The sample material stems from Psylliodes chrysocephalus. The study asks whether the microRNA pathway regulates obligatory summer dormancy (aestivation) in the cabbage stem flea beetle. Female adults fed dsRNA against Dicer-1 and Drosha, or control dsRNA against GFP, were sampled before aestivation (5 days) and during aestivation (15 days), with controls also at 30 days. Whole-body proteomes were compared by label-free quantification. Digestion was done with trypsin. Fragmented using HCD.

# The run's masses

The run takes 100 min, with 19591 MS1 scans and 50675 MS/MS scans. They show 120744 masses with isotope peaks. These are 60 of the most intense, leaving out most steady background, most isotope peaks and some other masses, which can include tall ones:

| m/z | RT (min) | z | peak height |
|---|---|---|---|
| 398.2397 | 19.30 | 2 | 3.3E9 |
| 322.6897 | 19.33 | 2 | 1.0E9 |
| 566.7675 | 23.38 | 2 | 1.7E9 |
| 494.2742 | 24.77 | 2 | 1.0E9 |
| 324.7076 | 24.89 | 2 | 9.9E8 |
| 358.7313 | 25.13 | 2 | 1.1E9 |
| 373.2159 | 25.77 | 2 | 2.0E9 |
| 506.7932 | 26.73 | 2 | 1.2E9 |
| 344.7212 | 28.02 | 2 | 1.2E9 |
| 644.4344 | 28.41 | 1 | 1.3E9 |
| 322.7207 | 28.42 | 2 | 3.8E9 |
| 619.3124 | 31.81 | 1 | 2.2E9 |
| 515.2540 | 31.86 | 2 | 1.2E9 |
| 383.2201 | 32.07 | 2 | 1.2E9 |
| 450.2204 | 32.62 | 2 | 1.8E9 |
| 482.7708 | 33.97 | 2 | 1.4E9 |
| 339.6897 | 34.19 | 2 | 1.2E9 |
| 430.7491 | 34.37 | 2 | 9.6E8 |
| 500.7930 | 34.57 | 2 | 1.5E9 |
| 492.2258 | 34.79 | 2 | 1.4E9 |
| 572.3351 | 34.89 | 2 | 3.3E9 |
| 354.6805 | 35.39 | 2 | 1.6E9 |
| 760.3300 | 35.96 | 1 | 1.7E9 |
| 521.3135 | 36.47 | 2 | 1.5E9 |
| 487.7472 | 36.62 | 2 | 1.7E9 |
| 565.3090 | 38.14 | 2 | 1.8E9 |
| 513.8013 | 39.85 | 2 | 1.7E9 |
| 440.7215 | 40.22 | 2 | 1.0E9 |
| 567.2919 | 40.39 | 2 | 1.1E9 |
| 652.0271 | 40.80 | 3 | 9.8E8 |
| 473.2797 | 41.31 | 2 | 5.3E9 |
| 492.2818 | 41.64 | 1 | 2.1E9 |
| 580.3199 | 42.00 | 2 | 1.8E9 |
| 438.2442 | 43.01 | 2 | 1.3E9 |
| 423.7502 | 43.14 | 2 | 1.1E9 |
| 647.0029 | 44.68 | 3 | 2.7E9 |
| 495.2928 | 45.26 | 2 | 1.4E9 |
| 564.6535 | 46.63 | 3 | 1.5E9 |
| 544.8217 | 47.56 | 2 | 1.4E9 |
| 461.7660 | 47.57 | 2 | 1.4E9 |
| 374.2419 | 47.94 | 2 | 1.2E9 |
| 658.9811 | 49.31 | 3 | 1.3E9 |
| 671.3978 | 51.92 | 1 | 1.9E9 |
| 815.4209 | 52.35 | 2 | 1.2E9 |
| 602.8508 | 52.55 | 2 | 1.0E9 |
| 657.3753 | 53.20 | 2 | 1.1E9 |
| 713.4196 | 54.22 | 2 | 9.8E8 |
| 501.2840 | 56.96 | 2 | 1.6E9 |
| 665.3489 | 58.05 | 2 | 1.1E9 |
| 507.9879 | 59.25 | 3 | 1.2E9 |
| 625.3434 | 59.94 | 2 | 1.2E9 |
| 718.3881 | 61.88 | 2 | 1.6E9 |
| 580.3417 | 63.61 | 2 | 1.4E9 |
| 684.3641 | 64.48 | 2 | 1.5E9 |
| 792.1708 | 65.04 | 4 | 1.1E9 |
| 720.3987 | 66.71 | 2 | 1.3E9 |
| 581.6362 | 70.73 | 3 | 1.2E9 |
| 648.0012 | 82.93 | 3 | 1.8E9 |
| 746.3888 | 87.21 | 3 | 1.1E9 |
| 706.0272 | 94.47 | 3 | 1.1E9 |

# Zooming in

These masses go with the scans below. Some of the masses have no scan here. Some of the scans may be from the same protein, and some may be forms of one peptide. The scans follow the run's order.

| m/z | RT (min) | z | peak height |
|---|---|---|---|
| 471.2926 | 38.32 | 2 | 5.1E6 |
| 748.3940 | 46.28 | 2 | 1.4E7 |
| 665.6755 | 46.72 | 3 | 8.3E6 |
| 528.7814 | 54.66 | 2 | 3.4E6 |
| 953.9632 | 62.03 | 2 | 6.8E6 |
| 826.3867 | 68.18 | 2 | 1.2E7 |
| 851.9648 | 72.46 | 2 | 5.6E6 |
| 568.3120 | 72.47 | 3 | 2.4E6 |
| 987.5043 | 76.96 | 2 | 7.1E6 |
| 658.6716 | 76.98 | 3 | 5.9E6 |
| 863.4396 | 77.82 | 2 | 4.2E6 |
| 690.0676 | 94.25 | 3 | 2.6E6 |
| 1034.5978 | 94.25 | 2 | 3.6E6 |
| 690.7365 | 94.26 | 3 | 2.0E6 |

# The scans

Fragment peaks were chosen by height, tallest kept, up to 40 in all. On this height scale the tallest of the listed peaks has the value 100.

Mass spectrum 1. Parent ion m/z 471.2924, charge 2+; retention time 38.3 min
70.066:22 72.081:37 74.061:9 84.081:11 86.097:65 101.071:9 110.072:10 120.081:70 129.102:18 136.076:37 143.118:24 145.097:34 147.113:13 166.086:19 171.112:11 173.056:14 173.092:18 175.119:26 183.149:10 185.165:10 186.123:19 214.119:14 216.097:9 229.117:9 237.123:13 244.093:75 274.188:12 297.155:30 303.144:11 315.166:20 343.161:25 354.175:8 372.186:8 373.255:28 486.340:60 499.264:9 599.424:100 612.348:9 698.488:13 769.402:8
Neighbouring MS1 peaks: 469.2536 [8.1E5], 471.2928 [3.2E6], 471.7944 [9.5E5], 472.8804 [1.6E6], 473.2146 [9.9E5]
Assigned peaks: 175.119 -> y1 +R | 274.188 -> y2 +V | 373.255 -> y3 +V | 486.340 -> y4 +L | 599.424 -> y5 +I | 698.488 -> y6 +V | 173.056 -> b2 +GD | 244.093 -> b3 +A | 343.161 -> b4 +V | 216.097 -> a3 | 315.166 -> a4 | 143.118 -> AV-CO internal | 171.112 -> AV internal | 72.081 -> imm V | 86.097 -> imm L/I
Rank 1: GDAVILVVR
Posterior probability: 99%
Competing matches: none
Source protein: Small nuclear ribonucleoprotein Sm D2 (PSYICH_LOCUS6966, A0A9P0G849)

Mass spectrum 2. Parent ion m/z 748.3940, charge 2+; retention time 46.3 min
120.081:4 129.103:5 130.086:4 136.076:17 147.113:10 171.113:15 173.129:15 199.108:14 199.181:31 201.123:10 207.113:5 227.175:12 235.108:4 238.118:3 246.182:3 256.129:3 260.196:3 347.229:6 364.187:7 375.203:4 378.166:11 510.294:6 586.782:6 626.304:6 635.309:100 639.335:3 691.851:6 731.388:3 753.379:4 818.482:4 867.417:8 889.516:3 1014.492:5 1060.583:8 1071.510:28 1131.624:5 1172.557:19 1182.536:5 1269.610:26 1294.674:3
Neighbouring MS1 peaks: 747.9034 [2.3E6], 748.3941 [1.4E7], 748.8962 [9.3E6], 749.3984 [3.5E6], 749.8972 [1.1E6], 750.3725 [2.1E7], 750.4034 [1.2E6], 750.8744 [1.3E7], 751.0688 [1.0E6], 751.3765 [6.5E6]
Assigned peaks: 147.113 -> y1 +K | 260.196 -> y2 +L | 347.229 -> y3 +S | 510.294 -> y4 +Y | 639.335 -> y5 +E | 753.379 -> y6 +N | 867.417 -> y7 +N | 1014.492 -> y8 +F | 1071.510 -> y9 +G | 1172.557 -> y10 +T | 586.782 -> y10 2+ | 1269.610 -> y11 +P | 635.309 -> y11 2+ | 691.851 -> y12 2+ +L | 227.175 -> b2 +IL | 129.103 -> y1-H2O | 130.086 -> y1-NH3 | 626.304 -> y11-H2O 2+ | 199.181 -> a2 | 171.113 -> PT-CO internal | 199.108 -> PT internal | 238.118 -> PTG-H2O internal | 256.129 -> PTG internal | 120.081 -> imm F | 136.076 -> imm Y
Rank 1: ILPTGFNNEYSLK
Posterior probability: 99%
Competing matches: none
Source protein: Myrosinase 1-like (PSYICH_LOCUS346, A0A9P0CGB7)
Looks chimeric with: SIYAGNAMQTLVVK [z=2] - 201.123 -> b2 | 246.182 -> y2 | 364.187 -> b3 | 818.482 -> y7 | 889.516 -> y8 | 1060.583 -> y10 | 1131.624 -> y11 | 1294.674 -> y12

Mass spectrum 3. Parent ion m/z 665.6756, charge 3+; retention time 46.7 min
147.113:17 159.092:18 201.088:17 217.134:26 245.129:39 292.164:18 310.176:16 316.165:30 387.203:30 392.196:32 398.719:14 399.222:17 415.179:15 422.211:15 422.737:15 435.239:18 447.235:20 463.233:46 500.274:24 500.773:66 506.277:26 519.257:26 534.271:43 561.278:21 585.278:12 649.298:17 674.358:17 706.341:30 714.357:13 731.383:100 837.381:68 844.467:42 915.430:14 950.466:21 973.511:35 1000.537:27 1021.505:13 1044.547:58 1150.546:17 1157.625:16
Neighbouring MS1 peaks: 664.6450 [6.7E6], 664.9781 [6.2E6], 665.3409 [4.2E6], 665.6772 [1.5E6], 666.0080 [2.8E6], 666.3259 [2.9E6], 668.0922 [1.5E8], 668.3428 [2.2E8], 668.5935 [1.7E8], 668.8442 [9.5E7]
Assigned peaks: 147.113 -> y1 +K | 310.176 -> y2 +Y | 447.235 -> y3 +H | 561.278 -> y4 +N | 674.358 -> y5 +L | 731.383 -> y6 +G | 844.467 -> y7 +L | 422.737 -> y7 2+ | 973.511 -> y8 +E | 1044.547 -> y9 +A | 1157.625 -> y10 +I | 292.164 -> b2 +YK | 706.341 -> b6 | 837.381 -> b7 +M | 950.466 -> b8 +I | 1021.505 -> b9 +A | 1150.546 -> b10 +E | 714.357 -> y6-NH3 | 201.088 -> AE internal | 415.179 -> EDVA internal
Rank 1: YKEDVAMIAELGLNHYK via the M+1 peak
Posterior probability: 99%
Competing matches: none
Source protein: Myrosinase 1-like (PSYICH_LOCUS346, A0A9P0CGB7)

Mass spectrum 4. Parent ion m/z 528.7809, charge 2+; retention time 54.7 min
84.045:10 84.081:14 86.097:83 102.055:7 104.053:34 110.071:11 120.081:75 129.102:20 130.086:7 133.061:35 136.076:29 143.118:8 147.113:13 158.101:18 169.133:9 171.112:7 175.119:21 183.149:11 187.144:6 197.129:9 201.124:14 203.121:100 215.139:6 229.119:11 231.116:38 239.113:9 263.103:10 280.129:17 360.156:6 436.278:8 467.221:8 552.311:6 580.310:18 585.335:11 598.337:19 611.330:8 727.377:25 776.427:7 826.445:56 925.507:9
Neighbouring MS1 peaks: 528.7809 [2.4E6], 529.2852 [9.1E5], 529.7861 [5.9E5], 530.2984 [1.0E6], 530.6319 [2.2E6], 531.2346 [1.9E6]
Assigned peaks: 175.119 -> y1 +R | 598.337 -> y4 +YFL | 727.377 -> y5 +E | 826.445 -> y6 +V | 925.507 -> y7 +V | 231.116 -> b2 +MV | 203.121 -> a2 | 201.124 -> VE-CO internal | 229.119 -> VE internal | 84.045 -> imm E-H2O | 86.097 -> imm L/I | 102.055 -> imm E | 104.053 -> imm M | 120.081 -> imm F | 136.076 -> imm Y
Rank 1: MVVEYFLR
Posterior probability: 99%
Competing matches: none
Source protein: E3 ubiquitin-protein transferase MAEA (PSYICH_LOCUS15199, A0A9P0DDW5)

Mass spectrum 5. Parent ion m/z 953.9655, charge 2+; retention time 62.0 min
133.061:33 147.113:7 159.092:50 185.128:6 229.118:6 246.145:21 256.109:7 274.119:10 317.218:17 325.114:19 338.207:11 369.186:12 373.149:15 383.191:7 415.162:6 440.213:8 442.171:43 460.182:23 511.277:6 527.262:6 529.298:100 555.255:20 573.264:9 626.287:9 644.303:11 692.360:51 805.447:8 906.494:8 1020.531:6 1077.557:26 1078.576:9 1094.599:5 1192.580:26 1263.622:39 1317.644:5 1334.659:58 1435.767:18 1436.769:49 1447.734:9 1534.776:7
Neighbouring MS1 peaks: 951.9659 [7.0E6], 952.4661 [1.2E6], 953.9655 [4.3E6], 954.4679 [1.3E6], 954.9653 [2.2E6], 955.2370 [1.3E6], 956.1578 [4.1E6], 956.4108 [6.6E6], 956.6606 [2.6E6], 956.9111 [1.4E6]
Assigned peaks: 147.113 -> y1 +K | 317.218 -> y3 +GL | 529.298 -> y5 +PD | 692.360 -> y6 +Y | 805.447 -> y7 +I | 906.494 -> y8 +T | 1020.531 -> y9 +N | 1077.557 -> y10 +G | 1192.580 -> y11 +D | 1263.622 -> y12 +A | 1334.659 -> y13 +A | 1447.734 -> y14 +I | 1534.776 -> y15 +S | 373.149 -> b3 +ADW | 460.182 -> b4 +S | 573.264 -> b5 +I | 644.303 -> b6 +A | 1317.644 -> y13-NH3 | 442.171 -> b4-H2O | 555.255 -> b5-H2O | 626.287 -> b6-H2O | 185.128 -> IA internal | 256.109 -> WS-H2O internal | 274.119 -> WS internal | 383.191 -> PDGL internal | 159.092 -> imm W
Rank 1: ADWSIAADGNTIYPDGLK
Posterior probability: 99%
Competing matches: none
Source protein: Myrosinase 1-like (PSYICH_LOCUS346, A0A9P0CGB7)

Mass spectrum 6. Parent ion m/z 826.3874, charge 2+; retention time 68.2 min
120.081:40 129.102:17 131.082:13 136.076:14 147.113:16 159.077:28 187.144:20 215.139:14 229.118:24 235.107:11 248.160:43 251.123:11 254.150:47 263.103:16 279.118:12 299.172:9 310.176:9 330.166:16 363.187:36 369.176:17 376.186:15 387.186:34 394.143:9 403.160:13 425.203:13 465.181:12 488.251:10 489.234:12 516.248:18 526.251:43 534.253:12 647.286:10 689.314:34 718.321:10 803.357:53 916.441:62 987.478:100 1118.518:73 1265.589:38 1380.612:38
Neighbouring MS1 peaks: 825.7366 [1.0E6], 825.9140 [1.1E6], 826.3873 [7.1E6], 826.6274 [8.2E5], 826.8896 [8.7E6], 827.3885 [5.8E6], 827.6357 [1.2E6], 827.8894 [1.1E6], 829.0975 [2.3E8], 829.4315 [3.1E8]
Assigned peaks: 147.113 -> y1 +K | 248.160 -> y2 +T | 363.187 -> y3 +D | 526.251 -> y4 +Y | 689.314 -> y5 +Y | 803.357 -> y6 +N | 916.441 -> y7 +L | 987.478 -> y8 +A | 1118.518 -> y9 +M | 1265.589 -> y10 +F | 1380.612 -> y11 +D | 159.077 -> b2 +GT | 387.186 -> b4 +LD | 534.253 -> b5 +F | 129.102 -> y1-H2O | 254.150 -> b3-H2O | 369.176 -> b4-H2O | 516.248 -> b5-H2O | 647.286 -> b6-H2O | 718.321 -> b7-H2O | 131.082 -> a2 | 187.144 -> TL-CO internal | 215.139 -> TL internal | 229.118 -> LD internal | 235.107 -> DF-CO internal | 251.123 -> FM-CO internal | 263.103 -> DF internal | 279.118 -> FM internal | 299.172 -> ALN internal | 330.166 -> TLD internal | 376.186 -> LDF internal | 394.143 -> DFM internal | 465.181 -> DFMA internal | 120.081 -> imm F | 136.076 -> imm Y
Rank 1: GTLDFMALNYYDTK
Posterior probability: 99%
Competing matches: none
Source protein: Myrosinase 1-like (PSYICH_LOCUS346, A0A9P0CGB7)

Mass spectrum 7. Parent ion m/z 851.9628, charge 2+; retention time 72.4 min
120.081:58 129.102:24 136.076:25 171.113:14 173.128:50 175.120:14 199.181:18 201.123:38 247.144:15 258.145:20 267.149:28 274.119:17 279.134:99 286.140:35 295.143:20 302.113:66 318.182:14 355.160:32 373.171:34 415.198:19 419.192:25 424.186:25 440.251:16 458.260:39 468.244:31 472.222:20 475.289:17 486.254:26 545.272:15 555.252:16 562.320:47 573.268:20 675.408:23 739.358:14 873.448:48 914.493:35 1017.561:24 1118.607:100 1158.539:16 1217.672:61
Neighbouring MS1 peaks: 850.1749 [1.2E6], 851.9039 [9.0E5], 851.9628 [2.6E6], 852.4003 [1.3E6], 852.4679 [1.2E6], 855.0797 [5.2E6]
Assigned peaks: 475.289 -> y4 | 562.320 -> y5 +S | 675.408 -> y6 +I | 1017.561 -> y9 +NDI | 1118.607 -> y10 +T | 1217.672 -> y11 +V | 201.123 -> b2 +SL | 373.171 -> b4 +DG | 486.254 -> b5 +L | 129.102 -> y1-H2O | 258.145 -> y2-NH3 | 458.260 -> y4-NH3 | 355.160 -> b4-H2O | 468.244 -> b5-H2O | 173.128 -> a2 | 171.113 -> GL internal | 286.140 -> LDG internal
Rank 1: SLDGLVTNDIISSLQK
Posterior probability: 99%
Competing matches: none
Source protein: Juvenile hormone esterase binding protein (PSYICH_LOCUS15304, A0A9P0DBW0)

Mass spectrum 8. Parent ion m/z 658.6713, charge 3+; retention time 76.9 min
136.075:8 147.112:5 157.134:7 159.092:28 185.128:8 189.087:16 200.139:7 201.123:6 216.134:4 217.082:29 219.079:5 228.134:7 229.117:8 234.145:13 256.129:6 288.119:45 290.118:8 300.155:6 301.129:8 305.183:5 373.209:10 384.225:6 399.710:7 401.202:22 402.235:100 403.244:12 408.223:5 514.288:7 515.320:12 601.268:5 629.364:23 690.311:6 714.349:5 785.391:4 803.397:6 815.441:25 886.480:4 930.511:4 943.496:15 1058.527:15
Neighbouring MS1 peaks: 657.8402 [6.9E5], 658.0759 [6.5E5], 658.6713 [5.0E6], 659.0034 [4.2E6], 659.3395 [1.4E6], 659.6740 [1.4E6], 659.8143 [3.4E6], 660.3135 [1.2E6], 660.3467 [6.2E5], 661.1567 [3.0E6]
Assigned peaks: 147.112 -> y1 +K | 234.145 -> y2 +S | 305.183 -> y3 +A | 402.235 -> y4 +P | 515.320 -> y5 +I | 629.364 -> y6 +N | 815.441 -> y7 +W | 408.223 -> y7 2+ | 886.480 -> y8 +A | 943.496 -> y9 +G | 1058.527 -> y10 +D | 217.082 -> b2 +SE | 288.119 -> b3 +A | 401.202 -> b4 +I | 514.288 -> b5 +I | 803.397 -> b8 +SMA | 216.134 -> y2-H2O | 384.225 -> y4-H2O | 399.710 -> y7-NH3 2+ | 714.349 -> b7-H2O | 785.391 -> b8-H2O | 189.087 -> a2 | 373.209 -> a4 | 157.134 -> AI-CO internal | 185.128 -> AI internal | 200.139 -> NI-CO internal | 201.123 -> IS internal | 219.079 -> SM internal | 228.134 -> NI internal | 229.117 -> LD internal | 256.129 -> PAS internal | 290.118 -> SMA internal | 300.155 -> ALD internal | 301.129 -> WN internal | 159.092 -> imm W
Rank 1: SEAIISMALDGAWNIPASK
Posterior probability: 99%
Competing matches: none
Source protein: Myrosinase 1-like (PSYICH_LOCUS346, A0A9P0CGB7)

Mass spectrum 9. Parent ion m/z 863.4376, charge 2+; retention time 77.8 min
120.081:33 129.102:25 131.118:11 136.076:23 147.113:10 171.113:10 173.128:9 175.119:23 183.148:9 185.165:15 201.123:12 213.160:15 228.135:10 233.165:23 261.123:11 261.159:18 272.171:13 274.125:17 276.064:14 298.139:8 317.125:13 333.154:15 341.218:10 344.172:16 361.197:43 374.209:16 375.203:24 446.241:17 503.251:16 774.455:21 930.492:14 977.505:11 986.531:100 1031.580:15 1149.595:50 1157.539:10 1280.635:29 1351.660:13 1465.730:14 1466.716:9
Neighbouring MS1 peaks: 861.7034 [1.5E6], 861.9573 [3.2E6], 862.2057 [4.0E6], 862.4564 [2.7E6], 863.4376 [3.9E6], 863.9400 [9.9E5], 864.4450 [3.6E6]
Assigned peaks: 175.119 -> y1 +R | 272.171 -> y2 +P | 774.455 -> y6 | 986.531 -> y8 +PD | 1149.595 -> y9 +Y | 1280.635 -> y10 +M | 1351.660 -> y11 +A | 261.159 -> b2 +IF | 375.203 -> b3 +N | 446.241 -> b4 +A | 233.165 -> a2 | 261.123 -> YP internal | 317.125 -> NAM internal | 333.154 -> FNA internal | 120.081 -> imm F | 136.076 -> imm Y
Rank 1: IFNAMYPDLEFLPR
Posterior probability: 99%
Competing matches: none
Source protein: Rab proteins geranylgeranyltransferase component A (PSYICH_LOCUS6870, A0A9P0CMR4)

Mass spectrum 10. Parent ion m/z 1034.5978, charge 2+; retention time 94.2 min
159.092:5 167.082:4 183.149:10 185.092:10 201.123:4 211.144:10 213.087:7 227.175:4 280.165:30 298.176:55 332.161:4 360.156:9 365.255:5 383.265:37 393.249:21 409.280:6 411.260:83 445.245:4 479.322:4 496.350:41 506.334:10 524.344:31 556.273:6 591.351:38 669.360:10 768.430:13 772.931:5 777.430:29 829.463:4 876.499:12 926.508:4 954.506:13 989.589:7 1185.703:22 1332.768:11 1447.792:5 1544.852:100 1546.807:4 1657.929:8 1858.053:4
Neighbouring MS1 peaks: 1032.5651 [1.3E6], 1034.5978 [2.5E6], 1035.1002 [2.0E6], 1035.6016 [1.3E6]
Assigned peaks: 591.351 -> y5 | 777.430 -> y6 +W | 876.499 -> y7 +V | 989.589 -> y8 +I | 1185.703 -> y10 +PV | 1332.768 -> y11 +F | 1447.792 -> y12 +D | 1544.852 -> y13 +P | 772.931 -> y13 2+ | 1657.929 -> y14 +L | 1858.053 -> y16 +SL | 211.144 -> b2 +LP | 298.176 -> b3 +S | 411.260 -> b4 +L | 524.344 -> b5 +L | 280.165 -> b3-H2O | 393.249 -> b4-H2O | 506.334 -> b5-H2O | 183.149 -> a2 | 383.265 -> a4 | 496.350 -> a5 | 167.082 -> PS-H2O internal | 185.092 -> PS internal | 201.123 -> SL internal | 213.087 -> PD internal | 227.175 -> LL internal | 332.161 -> PSF internal | 360.156 -> PDF internal | 409.280 -> PVIV internal | 445.245 -> PSFL internal | 556.273 -> PDFPV internal | 669.360 -> PDFPVI internal | 159.092 -> imm W
Rank 1: LPSLLPDFPVIVWPSFLK
Posterior probability: 99%
Competing matches: none
Source protein: Juvenile hormone esterase binding protein (PSYICH_LOCUS15304, A0A9P0DBW0)

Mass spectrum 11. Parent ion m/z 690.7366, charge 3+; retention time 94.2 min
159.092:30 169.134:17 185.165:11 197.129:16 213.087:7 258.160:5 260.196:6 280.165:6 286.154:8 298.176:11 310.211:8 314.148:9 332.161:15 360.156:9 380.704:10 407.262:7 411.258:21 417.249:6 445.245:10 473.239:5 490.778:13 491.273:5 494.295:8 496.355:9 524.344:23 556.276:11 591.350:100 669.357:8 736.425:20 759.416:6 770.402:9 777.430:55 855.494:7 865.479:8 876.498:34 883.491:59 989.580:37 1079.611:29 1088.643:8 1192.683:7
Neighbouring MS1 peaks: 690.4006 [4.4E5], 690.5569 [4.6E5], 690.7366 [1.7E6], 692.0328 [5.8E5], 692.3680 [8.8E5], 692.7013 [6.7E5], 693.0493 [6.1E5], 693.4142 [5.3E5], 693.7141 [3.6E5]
Assigned peaks: 260.196 -> y2 +LK | 407.262 -> y3 +F | 494.295 -> y4 +S | 591.350 -> y5 +P | 777.430 -> y6 +W | 876.498 -> y7 +V | 989.580 -> y8 +I | 1088.643 -> y9 +V | 298.176 -> b3 +LPS | 411.258 -> b4 +L | 524.344 -> b5 +L | 736.425 -> b7 +PD | 883.491 -> b8 +F | 1079.611 -> b10 +PV | 1192.683 -> b11 +I | 759.416 -> y6-H2O | 380.704 -> y6-NH3 2+ | 280.165 -> b3-H2O | 865.479 -> b8-H2O | 855.494 -> a8 | 169.134 -> PV-CO internal | 197.129 -> PV internal | 213.087 -> PD internal | 258.160 -> VW-CO internal | 286.154 -> VW internal | 310.211 -> PVI internal | 314.148 -> PSF-H2O internal | 332.161 -> PSF internal | 360.156 -> PDF internal | 445.245 -> PSFL internal | 473.239 -> LPDF internal | 556.276 -> PDFPV internal | 669.357 -> PDFPVI internal | 159.092 -> imm W
Rank 1: LPSLLPDFPVIVWPSFLK via the M+2 peak
Posterior probability: 98%
Competing matches: none
Source protein: Juvenile hormone esterase binding protein (PSYICH_LOCUS15304, A0A9P0DBW0)

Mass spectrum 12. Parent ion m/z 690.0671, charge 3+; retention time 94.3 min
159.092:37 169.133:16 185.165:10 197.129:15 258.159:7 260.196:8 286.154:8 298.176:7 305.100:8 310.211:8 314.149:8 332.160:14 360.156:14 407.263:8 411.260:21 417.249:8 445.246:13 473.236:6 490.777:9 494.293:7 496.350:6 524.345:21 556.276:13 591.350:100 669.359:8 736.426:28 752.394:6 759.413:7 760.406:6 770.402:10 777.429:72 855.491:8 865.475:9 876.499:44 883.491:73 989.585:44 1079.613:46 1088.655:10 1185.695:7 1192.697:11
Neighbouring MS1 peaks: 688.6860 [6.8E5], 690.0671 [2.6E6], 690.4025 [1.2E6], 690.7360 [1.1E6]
Same neutral mass as scan 10, at another charge and at about the same time. Shared peaks include scan 10's b3, b4, b5, y5, y6, y7, y8 and y10.
Assigned peaks: 260.196 -> y2 +LK | 407.263 -> y3 +F | 494.293 -> y4 +S | 591.350 -> y5 +P | 777.429 -> y6 +W | 876.499 -> y7 +V | 989.585 -> y8 +I | 1088.655 -> y9 +V | 1185.695 -> y10 +P | 298.176 -> b3 +LPS | 411.260 -> b4 +L | 524.345 -> b5 +L | 736.426 -> b7 +PD | 883.491 -> b8 +F | 1079.613 -> b10 +PV | 1192.697 -> b11 +I | 759.413 -> y6-H2O | 760.406 -> y6-NH3 | 865.475 -> b8-H2O | 496.350 -> a5 | 855.491 -> a8 | 169.133 -> PV-CO internal | 197.129 -> PV internal | 258.159 -> VW-CO internal | 286.154 -> VW internal | 310.211 -> PVI internal | 314.149 -> PSF-H2O internal | 332.160 -> PSF internal | 360.156 -> PDF internal | 445.246 -> PSFL internal | 473.236 -> LPDF internal | 556.276 -> PDFPV internal | 669.359 -> PDFPVI internal | 159.092 -> imm W
Rank 1: LPSLLPDFPVIVWPSFLK
Posterior probability: 99%
Competing matches: none
Source protein: Juvenile hormone esterase binding protein (PSYICH_LOCUS15304, A0A9P0DBW0)

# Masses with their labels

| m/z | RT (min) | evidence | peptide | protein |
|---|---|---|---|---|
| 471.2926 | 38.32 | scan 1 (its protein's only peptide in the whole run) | GDAVILVVR | Small nuclear ribonucleoprotein Sm D2 (A0A9P0G849) (rests on one peptide) |
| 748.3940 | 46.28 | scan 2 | ILPTGFNNEYSLK | Myrosinase 1-like (A0A9P0CGB7) |
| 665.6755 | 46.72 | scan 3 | YKEDVAMIAELGLNHYK via the M+1 peak | Myrosinase 1-like (A0A9P0CGB7) |
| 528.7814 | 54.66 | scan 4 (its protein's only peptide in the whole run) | MVVEYFLR | E3 ubiquitin-protein transferase MAEA (A0A9P0DDW5) (rests on one peptide) |
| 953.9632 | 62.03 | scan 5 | ADWSIAADGNTIYPDGLK | Myrosinase 1-like (A0A9P0CGB7) |
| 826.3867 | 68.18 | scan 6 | GTLDFMALNYYDTK | Myrosinase 1-like (A0A9P0CGB7) |
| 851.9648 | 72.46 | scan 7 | SLDGLVTNDIISSLQK | Juvenile hormone esterase binding protein (A0A9P0DBW0) |
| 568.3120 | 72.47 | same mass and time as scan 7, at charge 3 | SLDGLVTNDIISSLQK | Juvenile hormone esterase binding protein (A0A9P0DBW0) |
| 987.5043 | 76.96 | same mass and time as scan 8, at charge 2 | SEAIISMALDGAWNIPASK | Myrosinase 1-like (A0A9P0CGB7) |
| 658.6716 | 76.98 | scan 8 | SEAIISMALDGAWNIPASK | Myrosinase 1-like (A0A9P0CGB7) |
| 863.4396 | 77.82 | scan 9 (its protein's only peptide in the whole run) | IFNAMYPDLEFLPR | Rab proteins geranylgeranyltransferase component A (A0A9P0CMR4) (rests on one peptide) |
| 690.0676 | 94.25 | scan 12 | LPSLLPDFPVIVWPSFLK | Juvenile hormone esterase binding protein (A0A9P0DBW0) |
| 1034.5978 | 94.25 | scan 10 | LPSLLPDFPVIVWPSFLK | Juvenile hormone esterase binding protein (A0A9P0DBW0) |
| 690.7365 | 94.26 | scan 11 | LPSLLPDFPVIVWPSFLK via the M+2 peak | Juvenile hormone esterase binding protein (A0A9P0DBW0) |

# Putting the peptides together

- Scans 2, 3, 5, 6 and 8: 5 peptides of Myrosinase 1-like (PSYICH_LOCUS346, A0A9P0CGB7). These scans cover residues 83-99, 107-119, 238-256, 317-330 and 356-373 of its 552 residues.
- Scans 7, 10, 11 and 12: 2 peptides of Juvenile hormone esterase binding protein (PSYICH_LOCUS15304, A0A9P0DBW0). These scans cover residues 70-87 and 134-149 of its 262 residues.